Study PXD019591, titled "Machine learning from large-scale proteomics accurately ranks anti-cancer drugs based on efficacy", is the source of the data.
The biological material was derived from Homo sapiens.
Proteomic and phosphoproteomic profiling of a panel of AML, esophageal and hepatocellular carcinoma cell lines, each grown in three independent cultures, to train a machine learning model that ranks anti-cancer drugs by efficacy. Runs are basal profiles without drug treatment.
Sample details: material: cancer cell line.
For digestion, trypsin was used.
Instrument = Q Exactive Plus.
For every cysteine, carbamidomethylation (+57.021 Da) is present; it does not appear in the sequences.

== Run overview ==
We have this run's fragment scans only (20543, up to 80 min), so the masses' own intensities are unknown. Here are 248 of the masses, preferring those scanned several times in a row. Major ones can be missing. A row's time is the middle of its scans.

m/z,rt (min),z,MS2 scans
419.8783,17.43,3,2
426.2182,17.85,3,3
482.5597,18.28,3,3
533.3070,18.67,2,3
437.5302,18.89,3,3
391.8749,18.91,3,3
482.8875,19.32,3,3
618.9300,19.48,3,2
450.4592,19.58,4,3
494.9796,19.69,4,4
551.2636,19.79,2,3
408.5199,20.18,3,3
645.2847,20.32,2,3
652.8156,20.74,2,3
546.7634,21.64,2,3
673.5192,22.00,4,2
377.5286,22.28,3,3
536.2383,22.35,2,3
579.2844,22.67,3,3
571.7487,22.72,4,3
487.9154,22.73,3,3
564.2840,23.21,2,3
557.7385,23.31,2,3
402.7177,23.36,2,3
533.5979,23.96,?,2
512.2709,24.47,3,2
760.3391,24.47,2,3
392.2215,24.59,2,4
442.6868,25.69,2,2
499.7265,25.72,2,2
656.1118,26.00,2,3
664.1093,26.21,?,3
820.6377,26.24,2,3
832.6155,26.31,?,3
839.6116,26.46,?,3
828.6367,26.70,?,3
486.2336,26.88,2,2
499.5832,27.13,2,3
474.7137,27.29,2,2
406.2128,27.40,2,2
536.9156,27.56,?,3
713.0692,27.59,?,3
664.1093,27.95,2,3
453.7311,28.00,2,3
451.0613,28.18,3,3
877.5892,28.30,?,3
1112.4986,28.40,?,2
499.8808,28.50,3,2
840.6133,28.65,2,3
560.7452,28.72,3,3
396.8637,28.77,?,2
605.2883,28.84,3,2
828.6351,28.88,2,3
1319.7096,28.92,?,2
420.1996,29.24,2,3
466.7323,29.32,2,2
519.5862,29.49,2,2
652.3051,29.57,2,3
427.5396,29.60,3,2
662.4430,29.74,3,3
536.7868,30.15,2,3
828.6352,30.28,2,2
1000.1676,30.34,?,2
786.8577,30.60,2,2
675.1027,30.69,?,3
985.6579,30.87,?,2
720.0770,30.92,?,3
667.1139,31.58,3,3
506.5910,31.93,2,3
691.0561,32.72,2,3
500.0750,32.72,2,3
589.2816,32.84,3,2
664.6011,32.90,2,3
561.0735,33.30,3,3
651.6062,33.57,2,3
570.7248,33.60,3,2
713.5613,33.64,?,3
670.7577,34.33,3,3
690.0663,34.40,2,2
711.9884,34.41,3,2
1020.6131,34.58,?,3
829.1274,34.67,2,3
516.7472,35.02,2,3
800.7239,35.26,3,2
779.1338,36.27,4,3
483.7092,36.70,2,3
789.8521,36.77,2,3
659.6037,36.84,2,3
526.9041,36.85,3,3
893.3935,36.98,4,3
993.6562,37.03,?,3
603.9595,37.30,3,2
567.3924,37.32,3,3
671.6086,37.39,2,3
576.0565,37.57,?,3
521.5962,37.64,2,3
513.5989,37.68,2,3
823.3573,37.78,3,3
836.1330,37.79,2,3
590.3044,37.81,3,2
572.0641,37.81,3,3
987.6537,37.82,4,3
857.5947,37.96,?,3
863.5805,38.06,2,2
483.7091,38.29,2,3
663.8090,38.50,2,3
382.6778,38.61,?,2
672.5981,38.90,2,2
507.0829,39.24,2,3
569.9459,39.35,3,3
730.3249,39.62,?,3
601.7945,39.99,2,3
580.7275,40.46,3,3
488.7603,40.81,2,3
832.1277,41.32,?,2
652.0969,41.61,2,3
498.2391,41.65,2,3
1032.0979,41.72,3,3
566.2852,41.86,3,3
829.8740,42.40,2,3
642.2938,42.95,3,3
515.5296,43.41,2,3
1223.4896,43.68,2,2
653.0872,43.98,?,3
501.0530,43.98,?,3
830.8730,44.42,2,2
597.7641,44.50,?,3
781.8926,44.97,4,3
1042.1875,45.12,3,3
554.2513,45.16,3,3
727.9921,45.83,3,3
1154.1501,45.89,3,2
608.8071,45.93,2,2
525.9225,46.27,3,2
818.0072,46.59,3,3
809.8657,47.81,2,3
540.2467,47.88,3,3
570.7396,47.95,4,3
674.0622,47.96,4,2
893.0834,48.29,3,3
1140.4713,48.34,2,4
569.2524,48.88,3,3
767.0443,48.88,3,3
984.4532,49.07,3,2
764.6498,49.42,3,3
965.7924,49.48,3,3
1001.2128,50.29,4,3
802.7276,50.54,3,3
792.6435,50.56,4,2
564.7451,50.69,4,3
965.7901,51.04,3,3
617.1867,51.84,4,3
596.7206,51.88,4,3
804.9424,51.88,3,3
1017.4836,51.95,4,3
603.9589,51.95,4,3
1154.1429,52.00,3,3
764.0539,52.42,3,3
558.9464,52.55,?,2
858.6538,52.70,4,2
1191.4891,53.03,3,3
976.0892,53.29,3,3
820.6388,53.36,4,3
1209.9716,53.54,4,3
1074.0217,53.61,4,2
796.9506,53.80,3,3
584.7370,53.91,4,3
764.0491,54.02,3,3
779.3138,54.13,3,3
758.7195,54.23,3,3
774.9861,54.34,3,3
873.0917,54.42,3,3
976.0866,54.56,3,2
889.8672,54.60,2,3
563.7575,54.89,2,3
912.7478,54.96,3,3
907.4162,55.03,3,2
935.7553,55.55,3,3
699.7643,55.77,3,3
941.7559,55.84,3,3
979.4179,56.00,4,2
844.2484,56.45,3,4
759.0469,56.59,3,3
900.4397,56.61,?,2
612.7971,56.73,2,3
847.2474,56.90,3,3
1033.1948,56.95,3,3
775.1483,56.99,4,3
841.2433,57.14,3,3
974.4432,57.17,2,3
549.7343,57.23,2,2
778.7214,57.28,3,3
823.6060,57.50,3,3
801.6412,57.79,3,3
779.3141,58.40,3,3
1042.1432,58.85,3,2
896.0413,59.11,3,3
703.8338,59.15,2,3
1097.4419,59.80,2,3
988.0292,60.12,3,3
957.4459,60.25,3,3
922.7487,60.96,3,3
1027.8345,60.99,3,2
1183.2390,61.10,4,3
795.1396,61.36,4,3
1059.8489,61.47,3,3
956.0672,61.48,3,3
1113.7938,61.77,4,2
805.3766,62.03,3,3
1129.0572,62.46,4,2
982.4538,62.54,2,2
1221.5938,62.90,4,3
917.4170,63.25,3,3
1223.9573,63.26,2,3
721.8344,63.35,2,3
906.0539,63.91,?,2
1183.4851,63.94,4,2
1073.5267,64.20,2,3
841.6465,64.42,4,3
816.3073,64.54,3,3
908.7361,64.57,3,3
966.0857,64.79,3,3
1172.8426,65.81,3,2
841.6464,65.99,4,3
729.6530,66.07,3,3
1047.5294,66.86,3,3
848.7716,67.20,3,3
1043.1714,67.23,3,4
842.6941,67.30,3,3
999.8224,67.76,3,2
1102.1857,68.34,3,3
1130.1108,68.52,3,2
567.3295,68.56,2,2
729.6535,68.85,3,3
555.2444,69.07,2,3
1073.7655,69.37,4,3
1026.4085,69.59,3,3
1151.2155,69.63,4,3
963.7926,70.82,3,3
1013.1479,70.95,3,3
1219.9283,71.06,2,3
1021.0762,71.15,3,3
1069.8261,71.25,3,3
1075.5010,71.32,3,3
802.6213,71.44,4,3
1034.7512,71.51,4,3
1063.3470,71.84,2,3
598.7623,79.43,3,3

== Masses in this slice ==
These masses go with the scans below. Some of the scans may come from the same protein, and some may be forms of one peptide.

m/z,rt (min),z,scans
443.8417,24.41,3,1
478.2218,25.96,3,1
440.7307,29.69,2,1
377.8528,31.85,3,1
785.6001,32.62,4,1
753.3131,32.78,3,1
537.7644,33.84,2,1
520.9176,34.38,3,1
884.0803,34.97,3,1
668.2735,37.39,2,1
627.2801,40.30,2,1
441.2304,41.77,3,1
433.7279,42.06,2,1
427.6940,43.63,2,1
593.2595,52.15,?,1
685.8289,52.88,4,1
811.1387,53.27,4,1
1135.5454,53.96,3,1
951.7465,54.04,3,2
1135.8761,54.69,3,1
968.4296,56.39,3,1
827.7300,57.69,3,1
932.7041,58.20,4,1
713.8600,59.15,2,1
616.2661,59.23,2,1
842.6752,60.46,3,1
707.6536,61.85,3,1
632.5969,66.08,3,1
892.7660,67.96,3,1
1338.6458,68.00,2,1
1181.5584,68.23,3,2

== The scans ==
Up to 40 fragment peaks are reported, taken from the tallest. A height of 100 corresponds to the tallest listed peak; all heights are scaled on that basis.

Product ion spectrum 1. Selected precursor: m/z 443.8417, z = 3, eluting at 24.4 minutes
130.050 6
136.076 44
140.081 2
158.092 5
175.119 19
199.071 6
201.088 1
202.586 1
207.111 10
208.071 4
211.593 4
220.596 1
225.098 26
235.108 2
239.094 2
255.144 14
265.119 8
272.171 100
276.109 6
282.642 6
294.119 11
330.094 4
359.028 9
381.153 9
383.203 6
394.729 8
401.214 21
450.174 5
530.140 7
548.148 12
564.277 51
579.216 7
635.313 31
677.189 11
Hits:
1. SHS[Phospho]SSEAYEPR [85%]
2. SHSS[Phospho]SEAYEPR [10%]
The doubt is over which residue is modified.
Source protein: Protein AHNAK2 (AHNAK2, Q8IVF2)
Matched peaks (top candidate):
136.076 → immonium Y
158.092 → y1-NH3
175.119 → y1
201.088 → internal-EA
207.111 → internal-AY-CO
225.098 → b2
235.108 → internal-AY
255.144 → y2-NH3
272.171 → y2
282.642 → y4++
294.119 → b3-H3PO4
381.153 → b4-H3PO4
383.203 → y3-H2O
401.214 → y3
548.148 → b5-H2O
564.277 → y4
635.313 → y5
677.189 → b6-H2O

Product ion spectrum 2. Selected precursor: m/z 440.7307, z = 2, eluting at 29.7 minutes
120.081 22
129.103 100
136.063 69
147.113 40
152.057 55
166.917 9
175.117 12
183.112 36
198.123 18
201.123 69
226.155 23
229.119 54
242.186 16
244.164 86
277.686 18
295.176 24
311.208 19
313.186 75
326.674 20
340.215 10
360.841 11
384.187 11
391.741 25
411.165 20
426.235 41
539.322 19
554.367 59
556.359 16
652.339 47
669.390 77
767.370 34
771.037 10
Hits:
1. LDLKS[Phospho]PK [99%]
Source protein: Protein AHNAK2 (AHNAK2, Q8IVF2)
Matched peaks:
129.103 → y1-H2O
147.113 → y1
201.123 → a2
226.155 → y2-H2O
229.119 → b2
242.186 → internal-LK
244.164 → y2
277.686 → y5-H3PO4++
313.186 → y3-H3PO4
326.674 → y5++
384.187 → y6++
391.741 → parent-H3PO4++
411.165 → y3
539.322 → b5-H3PO4
554.367 → y5-H3PO4
652.339 → y5
669.390 → y6-H3PO4
767.370 → y6

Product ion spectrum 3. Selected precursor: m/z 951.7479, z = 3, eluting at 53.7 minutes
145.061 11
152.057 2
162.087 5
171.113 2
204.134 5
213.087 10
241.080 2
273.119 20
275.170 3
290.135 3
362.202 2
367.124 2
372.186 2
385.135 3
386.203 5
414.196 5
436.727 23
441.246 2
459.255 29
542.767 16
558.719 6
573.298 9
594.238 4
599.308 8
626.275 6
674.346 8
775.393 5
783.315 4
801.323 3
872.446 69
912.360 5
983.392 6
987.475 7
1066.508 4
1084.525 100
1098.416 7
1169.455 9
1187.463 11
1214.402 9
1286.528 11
Hits:
1. EEGSLS[Phospho]DTEADAVSGQLPDPTTNPSAGK [40%]
2. EEGS[Phospho]LSDTEADAVSGQLPDPTTNPSAGK [40%]
3. EEGSLSDT[Phospho]EADAVSGQLPDPTTNPSAGK [15%]
The doubt is over which residue is modified.
Source protein: Leucine-rich repeat-containing protein 47 (LRRC47, Q8N1G4)
Matched peaks (top candidate):
145.061 → internal-GS
171.113 → internal-AV
204.134 → y2
213.087 → internal-PD
241.080 → b2-H2O
273.119 → internal-SGQ
275.170 → y3
362.202 → y4
372.186 → internal-VSGQ
385.135 → b4-H2O
386.203 → internal-SGQL
414.196 → internal-PTTN
436.727 → y9++
441.246 → y5-H2O
459.255 → y5
542.767 → y11++
573.298 → y6
599.308 → y12++
626.275 → internal-PDPTTN
674.346 → y7
775.393 → y8
801.323 → b8-H3PO4
872.446 → y9
987.475 → y10
1066.508 → y11-H2O
1084.525 → y11
1187.463 → b12-H3PO4
1214.402 → b11
1286.528 → b13-H3PO4

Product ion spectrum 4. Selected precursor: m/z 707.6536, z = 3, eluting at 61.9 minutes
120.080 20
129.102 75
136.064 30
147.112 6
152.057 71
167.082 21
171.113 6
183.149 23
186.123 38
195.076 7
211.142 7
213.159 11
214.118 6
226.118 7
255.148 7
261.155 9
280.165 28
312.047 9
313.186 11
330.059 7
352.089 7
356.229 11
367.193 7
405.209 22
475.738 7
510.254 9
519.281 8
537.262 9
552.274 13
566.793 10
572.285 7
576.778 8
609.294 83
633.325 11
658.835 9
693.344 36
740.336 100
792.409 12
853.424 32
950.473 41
Hits:
1. LGGKPSS[Phospho]PSLS[Phospho]PLMGFGSNK [70%]
2. LGGKPS[Phospho]SPSLS[Phospho]PLMGFGSNK [20%]
The doubt is over which residue is modified.
Source protein: Partitioning defective 3 homolog B (PARD3B, Q8TEW8)
Matched peaks (top candidate):
120.080 → immonium F
129.102 → y1-H2O
147.112 → y1
171.113 → b2
183.149 → internal-PL-CO
186.123 → internal-GK
211.142 → internal-PL
261.155 → y2
313.186 → internal-KPS
352.089 → internal-PSS[Phospho]
356.229 → b4
405.209 → y4
475.738 → y9++
510.254 → y10-H3PO4++
537.262 → b11-H3PO4++
552.274 → y5
566.793 → y11-H3PO4++
609.294 → y6
658.835 → y13-H3PO4++
740.336 → y7
853.424 → y8
950.473 → y9

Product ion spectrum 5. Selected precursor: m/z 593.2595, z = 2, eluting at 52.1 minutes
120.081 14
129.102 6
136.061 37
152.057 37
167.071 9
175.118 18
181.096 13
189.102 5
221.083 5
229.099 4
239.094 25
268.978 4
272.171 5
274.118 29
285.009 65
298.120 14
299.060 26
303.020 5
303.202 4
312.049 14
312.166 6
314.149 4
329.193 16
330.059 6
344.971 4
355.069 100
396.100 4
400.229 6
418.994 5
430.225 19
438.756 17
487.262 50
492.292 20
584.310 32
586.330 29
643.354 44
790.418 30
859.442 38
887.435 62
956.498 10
Hits:
1. MPS[Phospho]FGVSAPGR [99%]
Source protein: Protein AHNAK2 (AHNAK2, Q8IVF2)
Matched peaks:
120.081 → immonium F
175.118 → y1
229.099 → b2
298.120 → b3-H3PO4
312.166 → y3-NH3
329.193 → y3
396.100 → b3
400.229 → y4
430.225 → y9-H3PO4++
487.262 → y5
586.330 → y6
643.354 → y7
790.418 → y8
859.442 → y9-H3PO4
956.498 → y10-H3PO4

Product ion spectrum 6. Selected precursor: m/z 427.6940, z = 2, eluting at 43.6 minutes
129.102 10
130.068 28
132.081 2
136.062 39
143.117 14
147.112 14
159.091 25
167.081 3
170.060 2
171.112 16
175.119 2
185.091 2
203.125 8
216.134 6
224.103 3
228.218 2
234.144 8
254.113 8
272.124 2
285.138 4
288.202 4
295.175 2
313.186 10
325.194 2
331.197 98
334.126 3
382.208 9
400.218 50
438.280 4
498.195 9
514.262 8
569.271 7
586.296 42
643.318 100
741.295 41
Hits:
1. LGWS[Phospho]PSK [99%]
Source protein: Protein AHNAK2 (AHNAK2, Q8IVF2)
Matched peaks:
129.102 → y1-H2O
143.117 → a2
147.112 → y1
159.091 → immonium W
167.081 → internal-PS-H2O
171.112 → b2
185.091 → internal-PS
216.134 → y2-H2O
234.144 → y2
313.186 → y3-H2O
331.197 → y3
334.126 → y5-NH3++
400.218 → y4-H3PO4
498.195 → y4
586.296 → y5-H3PO4
643.318 → y6-H3PO4
741.295 → y6

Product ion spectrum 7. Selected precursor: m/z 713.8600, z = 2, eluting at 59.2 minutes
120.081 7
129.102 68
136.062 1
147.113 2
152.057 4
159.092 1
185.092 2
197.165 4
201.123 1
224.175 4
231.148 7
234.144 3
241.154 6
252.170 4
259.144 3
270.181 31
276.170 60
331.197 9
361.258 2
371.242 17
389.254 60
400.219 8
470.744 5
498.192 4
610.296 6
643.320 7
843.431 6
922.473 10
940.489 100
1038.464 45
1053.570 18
Compared with scan 6, the neutral mass is about 572.33 Da heavier. Shared peaks include scan 6's y1, y2, y3 and y4.
Hits:
1. FKIPSLGWS[Phospho]PSK [98%]
Source protein: Protein AHNAK2 (AHNAK2, Q8IVF2)
Matched peaks:
120.081 → immonium F
129.102 → y1-H2O
147.113 → y1
159.092 → immonium W
185.092 → internal-PS
201.123 → internal-SL
234.144 → y2
259.144 → b2-NH3
276.170 → b2
331.197 → y3
361.258 → a3
371.242 → b3-H2O
389.254 → b3
400.219 → y4-H3PO4
470.744 → y9-H3PO4++
498.192 → y4
643.320 → y6-H3PO4
843.431 → y8-H3PO4
940.489 → y9-H3PO4
1038.464 → y9
1053.570 → y10-H3PO4

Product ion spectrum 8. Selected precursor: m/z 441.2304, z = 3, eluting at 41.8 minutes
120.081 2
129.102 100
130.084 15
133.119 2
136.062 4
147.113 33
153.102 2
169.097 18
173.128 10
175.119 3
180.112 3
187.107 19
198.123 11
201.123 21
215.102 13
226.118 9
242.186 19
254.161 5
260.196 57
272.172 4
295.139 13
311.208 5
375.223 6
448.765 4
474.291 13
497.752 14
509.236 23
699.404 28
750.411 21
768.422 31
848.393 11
Hits:
1. VDLKS[Phospho]PQVDIK [99%]
Source protein: Protein AHNAK2 (AHNAK2, Q8IVF2)
Matched peaks:
129.102 → y1-H2O
130.084 → y1-NH3
147.113 → y1
187.107 → a2
198.123 → internal-PQ-CO
215.102 → b2
226.118 → internal-PQ
242.186 → y2-H2O
260.196 → y2
375.223 → y3
448.765 → y8-H3PO4++
474.291 → y4
497.752 → y8++
699.404 → y6
750.411 → b7-H3PO4
768.422 → y7-H3PO4
848.393 → b7

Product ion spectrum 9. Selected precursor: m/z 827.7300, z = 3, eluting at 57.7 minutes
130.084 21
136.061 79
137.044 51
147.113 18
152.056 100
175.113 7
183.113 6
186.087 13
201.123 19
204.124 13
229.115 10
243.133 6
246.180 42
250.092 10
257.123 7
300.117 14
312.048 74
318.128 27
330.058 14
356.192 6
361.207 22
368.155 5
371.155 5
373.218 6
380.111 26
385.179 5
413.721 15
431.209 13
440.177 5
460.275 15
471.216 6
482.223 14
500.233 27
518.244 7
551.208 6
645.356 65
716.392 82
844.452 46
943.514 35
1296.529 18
Hits:
1. TTDLSIQS[Phospho]PSADLEVQAGQVDVK [80%]
2. TTDLSIQSPS[Phospho]ADLEVQAGQVDVK [20%]
The doubt is over which residue is modified.
Source protein: Protein AHNAK2 (AHNAK2, Q8IVF2)
Matched peaks (top candidate):
130.084 → y1-NH3
147.113 → y1
183.113 → internal-LS-H2O
186.087 → internal-GQ
201.123 → internal-LS
229.115 → internal-DL
243.133 → internal-LE
246.180 → y2
257.123 → internal-QAG
300.117 → b3-H2O
318.128 → b3
356.192 → internal-VQAG
361.207 → y3
371.155 → internal-PSAD
385.179 → internal-QAGQ
413.721 → y8-H2O++
431.209 → b4
460.275 → y4
500.233 → b5-H2O
518.244 → b5
645.356 → y6
716.392 → y7
844.452 → y8
943.514 → y9
1296.529 → b12

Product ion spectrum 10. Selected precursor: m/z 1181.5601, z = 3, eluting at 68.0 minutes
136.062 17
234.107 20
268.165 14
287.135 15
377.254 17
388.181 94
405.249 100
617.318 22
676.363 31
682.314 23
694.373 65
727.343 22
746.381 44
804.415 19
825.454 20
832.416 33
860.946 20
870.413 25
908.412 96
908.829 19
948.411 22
Hits:
1. SPEPLGLPQSQSAQALTPPPIPNGSAPEGPAS[Phospho]PGSQ picked at isotope +1 [45%]
2. SPEPLGLPQSQSAQALT[Phospho]PPPIPN[Deamidated]GSAPEGPASPGSQ [10%]
3. none of these [45%]
Source protein: Serine/threonine-protein phosphatase 6 regulatory subunit 1 (PPP6R1, Q9UPN7), if the peptide is right
Matched peaks (top candidate):
234.107 → y2
268.165 → internal-PLG
287.135 → internal-QSA
388.181 → y4
405.249 → internal-PPPI
676.363 → b7-H2O
682.314 → y8-H3PO4
694.373 → b7
908.412 → y10-H3PO4

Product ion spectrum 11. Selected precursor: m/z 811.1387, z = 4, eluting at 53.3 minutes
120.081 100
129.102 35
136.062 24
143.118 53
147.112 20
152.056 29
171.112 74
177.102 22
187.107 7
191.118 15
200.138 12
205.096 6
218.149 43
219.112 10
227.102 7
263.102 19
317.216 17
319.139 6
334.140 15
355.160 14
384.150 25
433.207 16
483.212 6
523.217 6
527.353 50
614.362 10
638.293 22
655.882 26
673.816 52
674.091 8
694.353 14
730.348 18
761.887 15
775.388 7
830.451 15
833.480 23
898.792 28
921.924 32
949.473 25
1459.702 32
Hits:
1. VAFDPEQKPLHGVLKT[Phospho]PTSS[Phospho]PASS[Phospho]PLVAK [40%]
2. VAFDPEQKPLHGVLKTPTS[Phospho]S[Phospho]PASS[Phospho]PLVAK [15%]
3. VAFDPEQKPLHGVLKT[Phospho]PTS[Phospho]SPASS[Phospho]PLVAK [10%]
4. VAFDPEQKPLHGVLKTPT[Phospho]SS[Phospho]PASS[Phospho]PLVAK [10%]
5. none of these [25%]
The doubt is over which residue is modified.
Source protein: Ribosomal RNA processing protein 1 homolog B (RRP1B, Q14684), if the peptide is right
Matched peaks (top candidate):
120.081 → immonium F
129.102 → y1-H2O
143.118 → a2
147.112 → y1
171.112 → b2
191.118 → internal-AF-CO
200.138 → y2-H2O
218.149 → y2
219.112 → internal-AF
227.102 → internal-PE
263.102 → internal-FD
317.216 → y3
334.140 → internal-AFD
355.160 → internal-PEQ
433.207 → b4
527.353 → y5
694.353 → y6
949.473 → y9

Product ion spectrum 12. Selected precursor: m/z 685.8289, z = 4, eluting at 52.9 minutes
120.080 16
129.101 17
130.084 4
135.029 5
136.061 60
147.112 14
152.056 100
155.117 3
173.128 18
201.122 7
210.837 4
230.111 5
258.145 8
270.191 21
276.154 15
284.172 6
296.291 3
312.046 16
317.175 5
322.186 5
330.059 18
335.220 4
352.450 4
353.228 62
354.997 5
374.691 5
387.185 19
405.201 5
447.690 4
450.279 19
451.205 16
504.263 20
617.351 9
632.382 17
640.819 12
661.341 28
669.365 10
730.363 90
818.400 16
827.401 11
Hits:
1. RIT[Phospho]PLSLQTQGSSHET[Phospho]LNIVEEK [35%]
2. RIT[Phospho]PLSLQTQGSS[Phospho]HETLNIVEEK [25%]
3. RIT[Phospho]PLSLQTQGS[Phospho]SHETLNIVEEK [20%]
4. RIT[Phospho]PLSLQT[Phospho]QGSSHETLNIVEEK [10%]
The doubt is over which residue is modified.
Source protein: Band 4.1-like protein 2 (EPB41L2, O43491)
Matched peaks (top candidate):
129.101 → y1-H2O
130.084 → y1-NH3
147.112 → y1
173.128 → internal-LS-CO
201.122 → internal-LS
230.111 → internal-QT
258.145 → y2-H2O
270.191 → b2
276.154 → y2
353.228 → b3-H3PO4
374.691 → b6++
387.185 → y3-H2O
405.201 → y3
450.279 → b4-H3PO4
451.205 → b3
504.263 → y4
617.351 → y5
640.819 → y11-H3PO4++
661.341 → b5
730.363 → b6-H2O
827.401 → y15-H3PO4++

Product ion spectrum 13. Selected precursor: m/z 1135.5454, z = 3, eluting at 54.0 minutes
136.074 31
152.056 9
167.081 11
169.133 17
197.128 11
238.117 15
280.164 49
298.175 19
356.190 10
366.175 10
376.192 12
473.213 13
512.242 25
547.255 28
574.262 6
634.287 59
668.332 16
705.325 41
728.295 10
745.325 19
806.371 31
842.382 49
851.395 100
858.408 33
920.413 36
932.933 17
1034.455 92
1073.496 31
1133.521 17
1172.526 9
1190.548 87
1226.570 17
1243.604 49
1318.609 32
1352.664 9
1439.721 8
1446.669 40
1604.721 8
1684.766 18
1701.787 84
Hits:
1. GIPGFGNTGNISGAPVTYPSAGAQGVNNTASGNNSR [90%]
Source protein: ATP-dependent RNA helicase DDX42 (DDX42, Q86XP3)
Matched peaks:
136.074 → immonium Y
169.133 → internal-PV-CO
197.128 → internal-PV
280.164 → internal-PVT-H2O
298.175 → internal-PVT
356.190 → internal-AQGV
376.192 → y3
473.213 → y4-NH3
512.242 → internal-PSAGAQ
547.255 → y5
574.262 → internal-PGFGNT
634.287 → y6
705.325 → y7
806.371 → y8
842.382 → y18-H2O++
851.395 → y18++
920.413 → y9
932.933 → y19++
1034.455 → y10
1133.521 → y11
1172.526 → y12-H2O
1190.548 → y12
1226.570 → b14-NH3
1243.604 → b14
1318.609 → y13
1439.721 → b16
1446.669 → y15
1604.721 → y17
1684.766 → y18-NH3
1701.787 → y18

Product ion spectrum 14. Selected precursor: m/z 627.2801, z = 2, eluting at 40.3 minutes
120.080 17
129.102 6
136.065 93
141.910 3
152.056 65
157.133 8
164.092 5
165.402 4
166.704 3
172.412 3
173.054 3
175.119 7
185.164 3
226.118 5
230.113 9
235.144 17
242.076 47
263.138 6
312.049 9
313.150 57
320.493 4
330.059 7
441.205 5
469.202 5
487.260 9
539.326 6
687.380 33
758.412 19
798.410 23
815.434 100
Hits:
1. QPSGAES[Phospho]GTLAR [75%]
2. QPSGAESGT[Phospho]LAR [10%]
3. QPS[Phospho]GAESGTLAR [5%]
The doubt is over which residue is modified.
Source protein: Transient receptor potential cation channel subfamily V member 5 (TRPV5, Q9NQA5)
Matched peaks (top candidate):
175.119 → y1
226.118 → b2
313.150 → b3
441.205 → b5

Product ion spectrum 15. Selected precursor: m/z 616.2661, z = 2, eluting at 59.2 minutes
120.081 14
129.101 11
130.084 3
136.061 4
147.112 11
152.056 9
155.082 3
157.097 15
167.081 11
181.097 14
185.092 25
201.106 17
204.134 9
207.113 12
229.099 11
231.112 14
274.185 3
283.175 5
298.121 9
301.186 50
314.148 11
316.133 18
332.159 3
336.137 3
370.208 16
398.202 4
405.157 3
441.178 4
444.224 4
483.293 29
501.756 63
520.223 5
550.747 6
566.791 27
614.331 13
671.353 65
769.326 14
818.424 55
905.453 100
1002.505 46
Hits:
1. MPSFGMLS[Phospho]PGK [99%]
Source protein: Protein AHNAK2 (AHNAK2, Q8IVF2)
Matched peaks:
120.081 → immonium F
129.101 → y1-H2O
130.084 → y1-NH3
147.112 → y1
155.082 → internal-PG
157.097 → internal-PS-CO
167.081 → internal-PS-H2O
185.092 → internal-PS
201.106 → a2
204.134 → y2
229.099 → b2
283.175 → y3-H2O
298.121 → b3-H2O
301.186 → y3
314.148 → internal-PSF-H2O
316.133 → b3
332.159 → internal-PSF
336.137 → internal-FGM
370.208 → y4-H3PO4
483.293 → y5-H3PO4
501.756 → y10-H3PO4++
520.223 → b5
550.747 → y10++
614.331 → y6-H3PO4
671.353 → y7-H3PO4
769.326 → y7
818.424 → y8-H3PO4
905.453 → y9-H3PO4
1002.505 → y10-H3PO4

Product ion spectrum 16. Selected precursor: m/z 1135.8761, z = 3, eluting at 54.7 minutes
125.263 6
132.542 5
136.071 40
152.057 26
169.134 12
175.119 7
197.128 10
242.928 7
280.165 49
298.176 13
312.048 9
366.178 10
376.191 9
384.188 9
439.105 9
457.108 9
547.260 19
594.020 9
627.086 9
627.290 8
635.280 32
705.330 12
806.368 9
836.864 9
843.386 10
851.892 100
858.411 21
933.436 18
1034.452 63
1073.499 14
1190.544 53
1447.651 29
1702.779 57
Compared with scan 13, this peptide measures about 0.99 Da heavier. Recurring here: scan 13's y3, y5, y7, y8, y10 and y12. Shifted by that mass, divided by the ion's charge: that scan's y15 to 1447.651, y18 to 1702.779, y18++ to 851.892, y19++ to 933.436.
Hits:
1. GIPGFGNTGNISGAPVTYPSAGAQ[Deamidated]GVNNTASGNNSR [85%]
2. none of these [15%]
Source protein: ATP-dependent RNA helicase DDX42 (DDX42, Q86XP3)
Matched peaks:
169.134 → internal-PV-CO
175.119 → y1
197.128 → internal-PV
280.165 → internal-PVT-H2O
298.176 → internal-PVT
376.191 → y3
384.188 → internal-PSAGA
547.260 → y5
705.330 → y7
806.368 → y8
843.386 → y18-NH3++
851.892 → y18++
933.436 → y19++
1034.452 → y10
1073.499 → y22-NH3++
1190.544 → y12
1447.651 → y15
1702.779 → y18

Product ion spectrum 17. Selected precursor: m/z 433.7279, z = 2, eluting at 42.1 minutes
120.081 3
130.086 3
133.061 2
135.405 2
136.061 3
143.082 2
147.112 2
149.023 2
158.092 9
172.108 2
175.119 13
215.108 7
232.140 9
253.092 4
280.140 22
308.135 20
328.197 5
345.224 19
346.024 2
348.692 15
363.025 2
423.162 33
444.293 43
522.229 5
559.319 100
Hits:
1. S[Phospho]VGVVIGR [70%]
2. QLT[Phospho]VLGR [25%]
Another sequence also explains some of the peaks.
Source protein: Far upstream element-binding protein 2 (KHSRP, Q92945), if the peptide is right
Matched peaks (top candidate):
158.092 → y1-NH3
175.119 → y1
232.140 → y2
328.197 → y3-NH3
345.224 → y3
423.162 → b4
444.293 → y4
522.229 → b5

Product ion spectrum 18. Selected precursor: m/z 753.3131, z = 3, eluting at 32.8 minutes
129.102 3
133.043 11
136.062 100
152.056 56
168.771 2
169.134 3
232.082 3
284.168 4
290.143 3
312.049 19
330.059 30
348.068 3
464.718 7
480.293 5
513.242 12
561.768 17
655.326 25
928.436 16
Hits:
1. SGCSGPVDSECPPPPSS[Phospho]PVHK [75%]
2. SGCSGPVDSECPPPPS[Phospho]SPVHK [15%]
The doubt is over which residue is modified.
Source protein: Actin filament-associated protein 1 (AFAP1, Q8N556)
Matched peaks (top candidate):
129.102 → y1-H2O
133.043 → immonium C(cam)
284.168 → y2
464.718 → y8++
480.293 → y4
513.242 → y9++
561.768 → y10++
928.436 → y8

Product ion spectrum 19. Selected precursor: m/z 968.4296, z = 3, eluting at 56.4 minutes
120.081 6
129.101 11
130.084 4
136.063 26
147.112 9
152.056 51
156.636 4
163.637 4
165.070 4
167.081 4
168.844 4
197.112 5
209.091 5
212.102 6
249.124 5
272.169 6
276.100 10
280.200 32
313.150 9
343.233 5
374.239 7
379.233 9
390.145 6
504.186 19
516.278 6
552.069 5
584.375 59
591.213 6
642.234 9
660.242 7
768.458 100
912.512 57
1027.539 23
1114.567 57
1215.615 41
Hits:
1. M[Oxidation]QNNSSPSIS[Phospho]PNTSFTSDGSPSPLGGIK [40%]
2. M[Oxidation]QNNSS[Phospho]PSISPNTSFTSDGSPSPLGGIK [30%]
3. M[Oxidation]QNNSSPS[Phospho]ISPNTSFTSDGSPSPLGGIK [5%]
4. M[Oxidation]QNNSSPSISPNTS[Phospho]FTSDGSPSPLGGIK [5%]
5. none of these [20%]
The doubt is over which residue is modified.
Source protein: 5'-3' exoribonuclease 2 (XRN2, Q9H0D6)
Matched peaks (top candidate):
120.081 → immonium F
129.101 → y1-H2O
130.084 → y1-NH3
147.112 → y1
212.102 → b2-CH4SO
249.124 → internal-FT
276.100 → b2
313.150 → internal-PNT
374.239 → y4
390.145 → b3
504.186 → b4
584.375 → y6
591.213 → b5
660.242 → b6-H2O
768.458 → y8
912.512 → y10
1027.539 → y11
1114.567 → y12
1215.615 → y13

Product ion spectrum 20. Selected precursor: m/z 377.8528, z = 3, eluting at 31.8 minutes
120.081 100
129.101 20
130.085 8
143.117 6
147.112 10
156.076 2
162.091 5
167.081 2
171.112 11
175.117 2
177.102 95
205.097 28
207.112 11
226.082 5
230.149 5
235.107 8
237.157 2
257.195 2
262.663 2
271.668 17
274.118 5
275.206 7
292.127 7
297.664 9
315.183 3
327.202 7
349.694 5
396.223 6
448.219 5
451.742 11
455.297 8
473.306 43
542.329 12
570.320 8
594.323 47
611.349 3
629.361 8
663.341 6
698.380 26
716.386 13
Hits:
1. LGFSSS[Phospho]PTKK [98%]
Source protein: Protein AHNAK2 (AHNAK2, Q8IVF2)
Matched peaks:
120.081 → immonium F
129.101 → y1-H2O
130.085 → y1-NH3
143.117 → a2
147.112 → y1
171.112 → b2
177.102 → internal-GF-CO
205.097 → internal-GF
207.112 → internal-FS-CO
230.149 → internal-TK
235.107 → internal-FS
237.157 → y4++
257.195 → y2-H2O
271.668 → y5-H3PO4++
274.118 → internal-GFS-H2O
275.206 → y2
292.127 → internal-GFS
315.183 → y6-H3PO4++
327.202 → internal-PTK
455.297 → y4-H2O
473.306 → y4
542.329 → y5-H3PO4
629.361 → y6-H3PO4
716.386 → y7-H3PO4

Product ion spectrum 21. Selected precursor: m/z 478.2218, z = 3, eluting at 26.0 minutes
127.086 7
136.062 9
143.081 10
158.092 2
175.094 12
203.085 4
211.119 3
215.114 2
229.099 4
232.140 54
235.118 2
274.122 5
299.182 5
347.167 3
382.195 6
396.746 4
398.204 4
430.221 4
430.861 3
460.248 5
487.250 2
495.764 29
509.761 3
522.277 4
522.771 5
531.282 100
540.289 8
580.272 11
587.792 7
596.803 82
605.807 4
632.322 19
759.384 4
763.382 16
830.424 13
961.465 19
Hits:
1. AAMAARPHS[Phospho]IDGR [99%]
Source protein: Heterogeneous nuclear ribonucleoproteins A2/B1 (HNRNPA2B1, P22626)
Matched peaks:
143.081 → b2
158.092 → y1-NH3
203.085 → internal-AM
215.114 → y2-NH3
232.140 → y2
235.118 → internal-PH
274.122 → b3
299.182 → internal-AAR
347.167 → y3
382.195 → y7-H3PO4++
430.221 → internal-MAAR
430.861 → y11+++
460.248 → y4
495.764 → y9-H3PO4++
531.282 → y10-H3PO4++
580.272 → y10++
596.803 → y11-H3PO4++
632.322 → y12-H3PO4++
763.382 → y7-H3PO4

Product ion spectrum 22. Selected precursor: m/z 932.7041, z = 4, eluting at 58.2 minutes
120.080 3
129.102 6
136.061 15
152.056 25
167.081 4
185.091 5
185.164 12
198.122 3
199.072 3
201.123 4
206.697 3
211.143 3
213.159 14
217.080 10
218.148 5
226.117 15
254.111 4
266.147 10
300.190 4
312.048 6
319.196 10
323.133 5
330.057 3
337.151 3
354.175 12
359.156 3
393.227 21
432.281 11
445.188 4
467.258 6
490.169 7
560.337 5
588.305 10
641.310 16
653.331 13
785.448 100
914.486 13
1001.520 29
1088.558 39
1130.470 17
Hits:
1. LVSPPASAAASS[Phospho]PSSSPSPQPVSELDLSSEPQQLTAK [20%]
2. LVSPPASAAASSPSSS[Phospho]PSPQPVSELDLSSEPQQLTAK [20%]
3. LVSPPASAAASSPSSSPS[Phospho]PQPVSELDLSSEPQQLTAK [20%]
4. LVSPPAS[Phospho]AAASSPSSSPSPQPVSELDLSSEPQQLTAK [5%]
5. none of these [35%]
The doubt is over which residue is modified.
Source protein: Isoform 3 of Protein LSM14 homolog B (LSM14B, Q9BX40-3) (or a close relative), if the peptide is right
Matched peaks (top candidate):
129.102 → y1-H2O
167.081 → internal-SP-H2O
185.091 → internal-SP
185.164 → a2
198.122 → internal-PQ-CO
199.072 → internal-SE-H2O
201.123 → y2-NH3
213.159 → b2
217.080 → internal-SE
218.148 → y2
226.117 → internal-PQ
266.147 → internal-PPA
300.190 → b3
319.196 → y3
354.175 → internal-PQQ
359.156 → internal-PSSS
393.227 → y7++
432.281 → y4
445.188 → internal-SELD
467.258 → internal-PQQL
560.337 → y5
641.310 → internal-PVSELD
785.448 → y7
914.486 → y8
1001.520 → y9
1088.558 → y10

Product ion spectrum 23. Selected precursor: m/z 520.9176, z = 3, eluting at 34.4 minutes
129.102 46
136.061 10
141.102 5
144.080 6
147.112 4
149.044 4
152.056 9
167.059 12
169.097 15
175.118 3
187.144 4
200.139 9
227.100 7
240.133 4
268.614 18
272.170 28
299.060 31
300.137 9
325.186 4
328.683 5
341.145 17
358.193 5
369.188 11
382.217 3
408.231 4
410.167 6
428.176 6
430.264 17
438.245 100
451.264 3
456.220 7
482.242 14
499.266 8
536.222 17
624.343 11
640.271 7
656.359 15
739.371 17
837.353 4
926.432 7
Hits:
1. AKPAMPQDSVPS[Phospho]PR [90%]
Source protein: ATP-citrate synthase (ACLY, P53396)
Matched peaks:
141.102 → internal-PA-CO
169.097 → internal-PA
175.118 → y1
200.139 → b2
268.614 → y4++
272.170 → y2
300.137 → internal-PAM
341.145 → internal-PQD
410.167 → y7-H2O++
428.176 → internal-PQDS
438.245 → y4-H3PO4
482.242 → b5-NH3
499.266 → b5
536.222 → y4
624.343 → y6-H3PO4
640.271 → internal-PAMPQD
739.371 → y7-H3PO4
837.353 → y7
926.432 → b9

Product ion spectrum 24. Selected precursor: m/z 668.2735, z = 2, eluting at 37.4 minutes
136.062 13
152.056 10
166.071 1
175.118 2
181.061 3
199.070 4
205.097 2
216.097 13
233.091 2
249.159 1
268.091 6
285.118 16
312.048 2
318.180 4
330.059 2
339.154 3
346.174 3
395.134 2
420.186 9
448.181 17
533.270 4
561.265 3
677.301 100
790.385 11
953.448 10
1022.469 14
Hits:
1. SQS[Phospho]YIPTSGCR [99%]
Source protein: Pleckstrin homology domain-containing family A member 2 (PLEKHA2, Q9HB19)
Matched peaks:
175.118 → y1
199.070 → b2-NH3
216.097 → b2
285.118 → b3-H3PO4
339.154 → y6++
448.181 → b4-H3PO4
561.265 → b5-H3PO4
677.301 → y6
790.385 → y7
953.448 → y8
1022.469 → y9-H3PO4

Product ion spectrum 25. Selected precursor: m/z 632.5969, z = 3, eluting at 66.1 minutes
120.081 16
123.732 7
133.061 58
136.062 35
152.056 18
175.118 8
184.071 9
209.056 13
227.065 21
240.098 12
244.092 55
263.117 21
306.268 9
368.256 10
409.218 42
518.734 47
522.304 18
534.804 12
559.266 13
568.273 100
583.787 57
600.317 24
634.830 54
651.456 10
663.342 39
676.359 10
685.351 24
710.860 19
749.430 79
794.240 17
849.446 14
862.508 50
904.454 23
Hits:
1. DQS[Phospho]TSMS[Phospho]HINLLFSR [50%]
2. DQST[Phospho]SMS[Phospho]HINLLFSR [35%]
3. DQSTS[Phospho]MS[Phospho]HINLLFSR [15%]
The doubt is over which residue is modified.
Source protein: Protein FAM171A1 (FAM171A1, Q5VUB5)
Matched peaks (top candidate):
120.081 → immonium F
175.118 → y1
227.065 → b2-NH3
244.092 → b2
409.218 → y3
522.304 → y4
534.804 → y9-H3PO4++
583.787 → y9++
600.317 → y10-H3PO4++
749.430 → y6
862.508 → y7

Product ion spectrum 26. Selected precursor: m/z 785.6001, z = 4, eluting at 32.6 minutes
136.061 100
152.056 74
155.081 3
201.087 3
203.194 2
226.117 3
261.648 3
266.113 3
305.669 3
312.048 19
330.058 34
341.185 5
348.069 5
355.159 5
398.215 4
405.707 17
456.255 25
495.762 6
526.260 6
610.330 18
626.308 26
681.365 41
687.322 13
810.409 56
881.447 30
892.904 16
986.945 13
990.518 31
Hits:
1. RVAEPGAEATSSTGEESGS[Phospho]EHPPAVPMHNK [30%]
2. RVAEPGAEATSSTGEES[Phospho]GSEHPPAVPMHNK [30%]
3. RVAEPGAEATS[Phospho]STGEESGSEHPPAVPMHNK [15%]
4. RVAEPGAEATSS[Phospho]TGEESGSEHPPAVPMHNK [10%]
5. none of these [15%]
The doubt is over which residue is modified.
Source protein: Ribosomal RNA processing protein 1 homolog B (RRP1B, Q14684), if the peptide is right
Matched peaks (top candidate):
155.081 → internal-PG
201.087 → internal-AE
226.117 → internal-PGA
305.669 → b6++
341.185 → b7++
355.159 → internal-AEPG
398.215 → y3
405.707 → b8++
456.255 → b4
495.762 → y9++
526.260 → b11-H2O++
610.330 → b6
626.308 → y5
681.365 → b7
810.409 → b8
881.447 → b9
892.904 → y17-H3PO4++
986.945 → y19-H3PO4++
990.518 → y9

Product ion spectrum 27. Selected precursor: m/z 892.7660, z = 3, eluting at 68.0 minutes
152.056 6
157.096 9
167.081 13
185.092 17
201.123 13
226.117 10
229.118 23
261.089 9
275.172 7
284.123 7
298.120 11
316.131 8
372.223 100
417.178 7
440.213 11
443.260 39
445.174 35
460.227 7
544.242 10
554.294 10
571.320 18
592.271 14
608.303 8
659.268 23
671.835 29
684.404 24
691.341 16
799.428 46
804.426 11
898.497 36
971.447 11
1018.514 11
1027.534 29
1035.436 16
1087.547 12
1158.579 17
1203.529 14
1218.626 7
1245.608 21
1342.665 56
Hits:
1. VEVTS[Phospho]PNLDVSLPSMEVDIQAPGAK [85%]
2. VEVT[Phospho]SPNLDVSLPSMEVDIQAPGAK [15%]
The doubt is over which residue is modified.
Source protein: Protein AHNAK2 (AHNAK2, Q8IVF2)
Matched peaks (top candidate):
157.096 → internal-PS-CO
167.081 → internal-PS-H2O
185.092 → internal-PS
201.123 → a2
226.117 → internal-APG
229.118 → b2
261.089 → internal-ME
275.172 → y3
298.120 → internal-PSM-H2O
316.131 → internal-PSM
372.223 → y4
440.213 → internal-PNLD
443.260 → y5
445.174 → internal-PSME
544.242 → internal-PSMEV
554.294 → y6-NH3
571.320 → y6
659.268 → internal-PSMEVD
671.835 → y13++
684.404 → y7
799.428 → y8
898.497 → y9
1027.534 → y10
1035.436 → b9
1158.579 → y11
1203.529 → b11-H2O
1245.608 → y12
1342.665 → y13

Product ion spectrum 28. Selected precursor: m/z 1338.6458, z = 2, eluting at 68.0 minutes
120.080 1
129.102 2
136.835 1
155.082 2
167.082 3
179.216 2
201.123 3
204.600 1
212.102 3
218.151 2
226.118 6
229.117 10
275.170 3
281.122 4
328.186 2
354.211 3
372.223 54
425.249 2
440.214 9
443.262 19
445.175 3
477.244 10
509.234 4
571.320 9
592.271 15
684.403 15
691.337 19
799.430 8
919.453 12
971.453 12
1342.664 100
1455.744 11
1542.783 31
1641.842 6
Same neutral mass as scan 27, in a different charge state and at about the same time. The peaks in common include that scan's b2, y3, y4, y5, y6, y7, y8 and y13.
Hits:
1. VEVTS[Phospho]PNLDVSLPSMEVDIQAPGAK [80%]
2. VEVT[Phospho]SPNLDVSLPSMEVDIQAPGAK [20%]
The doubt is over which residue is modified.
Source protein: Protein AHNAK2 (AHNAK2, Q8IVF2)
Matched peaks (top candidate):
129.102 → y1-H2O
155.082 → internal-PG
201.123 → a2
212.102 → internal-PN
218.151 → y2
226.118 → internal-APG
229.117 → b2
275.170 → y3
328.186 → b3
354.211 → y4-H2O
372.223 → y4
440.214 → internal-PNLD
443.262 → y5
445.175 → internal-PSME
571.320 → y6
684.403 → y7
799.430 → y8
1342.664 → y13
1455.744 → y14
1542.783 → y15
1641.842 → y16

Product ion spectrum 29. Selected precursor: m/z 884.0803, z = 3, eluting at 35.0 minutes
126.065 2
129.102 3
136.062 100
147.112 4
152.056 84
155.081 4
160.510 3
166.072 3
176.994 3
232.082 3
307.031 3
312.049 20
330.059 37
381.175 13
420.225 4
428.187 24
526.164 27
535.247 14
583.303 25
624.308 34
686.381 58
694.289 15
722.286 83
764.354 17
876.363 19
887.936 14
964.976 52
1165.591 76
Hits:
1. RS[Phospho]SDPVPGPPADTQPSASHPGGQSLK [35%]
2. RSS[Phospho]DPVPGPPADTQPSASHPGGQSLK [25%]
3. none of these [40%]
The doubt is over which residue is modified.
Source protein: Partitioning defective 3 homolog B (PARD3B, Q8TEW8), if the peptide is right
Matched peaks (top candidate):
129.102 → y1-H2O
147.112 → y1
155.081 → internal-PG
381.175 → internal-PPAD
420.225 → internal-PGPPA
428.187 → b4-H3PO4
526.164 → b4
535.247 → internal-PGPPAD
583.303 → y12++
624.308 → b6-H3PO4
686.381 → y7
694.289 → a6
722.286 → b6
876.363 → b8
887.936 → y18++
964.976 → y20++
1165.591 → y12

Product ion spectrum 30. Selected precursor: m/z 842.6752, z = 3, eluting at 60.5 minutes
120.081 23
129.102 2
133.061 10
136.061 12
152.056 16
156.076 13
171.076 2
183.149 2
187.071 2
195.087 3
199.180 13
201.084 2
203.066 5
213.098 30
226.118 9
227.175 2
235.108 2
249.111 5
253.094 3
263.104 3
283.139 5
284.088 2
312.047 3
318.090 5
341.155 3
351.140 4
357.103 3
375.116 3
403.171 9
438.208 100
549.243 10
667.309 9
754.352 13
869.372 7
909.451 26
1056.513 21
Hits:
1. LLS[Phospho]VHDFDFEGDSDDSTQPQGH [85%]
2. none of these [15%]
Source protein: Melanophilin (MLPH, Q9BV36)
Matched peaks:
120.081 → immonium F
156.076 → y1
187.071 → internal-EG
195.087 → y2-H2O
199.180 → a2
203.066 → internal-DS
213.098 → y2
226.118 → internal-QP
227.175 → b2
235.108 → internal-DF-CO
253.094 → internal-HD
263.104 → internal-DF
283.139 → internal-PQG
318.090 → internal-DSD
341.155 → y3
375.116 → internal-GDSD
438.208 → y4
549.243 → y5-NH3
667.309 → y6
754.352 → y7
869.372 → y8
909.451 → b8-H3PO4
1056.513 → b9-H3PO4

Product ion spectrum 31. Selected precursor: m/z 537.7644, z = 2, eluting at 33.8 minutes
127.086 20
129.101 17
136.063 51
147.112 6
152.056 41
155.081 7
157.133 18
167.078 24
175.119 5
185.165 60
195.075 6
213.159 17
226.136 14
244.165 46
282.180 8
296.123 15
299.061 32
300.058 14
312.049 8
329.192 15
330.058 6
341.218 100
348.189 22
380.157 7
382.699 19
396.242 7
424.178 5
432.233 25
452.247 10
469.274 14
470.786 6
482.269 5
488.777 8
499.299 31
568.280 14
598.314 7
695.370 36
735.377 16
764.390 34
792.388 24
Hits:
1. LVS[Phospho]PEQPPK [99%]
Source protein: Band 4.1-like protein 2 (EPB41L2, O43491)
Matched peaks:
129.101 → y1-H2O
147.112 → y1
185.165 → a2
213.159 → b2
244.165 → y2
282.180 → b3-H3PO4
341.218 → y3
348.189 → y6++
380.157 → b3
382.699 → y7-H3PO4++
432.233 → y8-H3PO4++
452.247 → y4-NH3
469.274 → y4
488.777 → parent-H3PO4++
598.314 → y5
695.370 → y6
764.390 → y7-H3PO4

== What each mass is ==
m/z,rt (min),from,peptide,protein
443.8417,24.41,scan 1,SHS[Phospho]SSEAYEPR (site uncertain),AHNAK2
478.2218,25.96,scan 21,AAMAARPHS[Phospho]IDGR,HNRNPA2B1
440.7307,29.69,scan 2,LDLKS[Phospho]PK,AHNAK2
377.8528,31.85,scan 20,LGFSSS[Phospho]PTKK,AHNAK2
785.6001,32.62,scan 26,RVAEPGAEATSSTGEESGS[Phospho]EHPPAVPMHNK (only a guess),"RRP1B, if the peptide is right"
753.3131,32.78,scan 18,SGCSGPVDSECPPPPSS[Phospho]PVHK (site uncertain),AFAP1
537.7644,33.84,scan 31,LVS[Phospho]PEQPPK,EPB41L2
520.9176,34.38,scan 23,AKPAMPQDSVPS[Phospho]PR,ACLY
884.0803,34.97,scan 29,RS[Phospho]SDPVPGPPADTQPSASHPGGQSLK (only a guess),"PARD3B, if the peptide is right"
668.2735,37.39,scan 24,SQS[Phospho]YIPTSGCR,PLEKHA2
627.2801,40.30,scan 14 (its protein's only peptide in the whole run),QPSGAES[Phospho]GTLAR (site uncertain),TRPV5 (rests on one peptide)
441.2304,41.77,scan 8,VDLKS[Phospho]PQVDIK,AHNAK2
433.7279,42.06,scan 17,S[Phospho]VGVVIGR (uncertain),"KHSRP, if the peptide is right"
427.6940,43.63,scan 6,LGWS[Phospho]PSK,AHNAK2
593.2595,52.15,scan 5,MPS[Phospho]FGVSAPGR,AHNAK2
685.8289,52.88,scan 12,RIT[Phospho]PLSLQTQGSSHET[Phospho]LNIVEEK (site uncertain),EPB41L2
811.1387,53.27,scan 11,VAFDPEQKPLHGVLKT[Phospho]PTSS[Phospho]PASS[Phospho]PLVAK (only a guess),"RRP1B, if the peptide is right"
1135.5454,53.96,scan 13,GIPGFGNTGNISGAPVTYPSAGAQGVNNTASGNNSR,DDX42
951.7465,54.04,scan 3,EEGSLS[Phospho]DTEADAVSGQLPDPTTNPSAGK (site uncertain),LRRC47
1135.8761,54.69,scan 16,GIPGFGNTGNISGAPVTYPSAGAQ[Deamidated]GVNNTASGNNSR,DDX42
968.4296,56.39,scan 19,M[Oxidation]QNNSSPSIS[Phospho]PNTSFTSDGSPSPLGGIK (site uncertain),XRN2
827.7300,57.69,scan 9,TTDLSIQS[Phospho]PSADLEVQAGQVDVK (site uncertain),AHNAK2
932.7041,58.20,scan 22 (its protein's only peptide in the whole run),LVSPPASAAASS[Phospho]PSSSPSPQPVSELDLSSEPQQLTAK (only a guess),"LSM14B (or a close relative), if the peptide is right (rests on one peptide)"
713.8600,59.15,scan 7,FKIPSLGWS[Phospho]PSK,AHNAK2
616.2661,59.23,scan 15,MPSFGMLS[Phospho]PGK,AHNAK2
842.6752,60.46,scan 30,LLS[Phospho]VHDFDFEGDSDDSTQPQGH,MLPH
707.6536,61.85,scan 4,LGGKPSS[Phospho]PSLS[Phospho]PLMGFGSNK (site uncertain),PARD3B
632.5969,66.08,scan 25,DQS[Phospho]TSMS[Phospho]HINLLFSR (site uncertain),FAM171A1
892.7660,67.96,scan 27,VEVTS[Phospho]PNLDVSLPSMEVDIQAPGAK (site uncertain),AHNAK2
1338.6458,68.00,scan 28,VEVTS[Phospho]PNLDVSLPSMEVDIQAPGAK (site uncertain),AHNAK2
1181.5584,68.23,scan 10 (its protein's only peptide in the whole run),SPEPLGLPQSQSAQALTPPPIPNGSAPEGPAS[Phospho]PGSQ picked at isotope +1 (only a guess),"PPP6R1, if the peptide is right (rests on one peptide)"

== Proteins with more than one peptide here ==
- Scans 1, 2, 5, 6, 7, 8, 9, 15, 20, 27 and 28: 10 peptides of Protein AHNAK2 (AHNAK2, Q8IVF2). These scans cover residues 278-288, 585-596, 1108-1114, 1995-2005, 3404-3414, 4178-4200, 4415-4439, 4470-4480 and 5702-5711 of its 5795 residues.
- Scans 12 and 31: 2 peptides of Band 4.1-like protein 2 (EPB41L2, O43491). These scans cover residues 497-505 and 671-693 of its 1005 residues.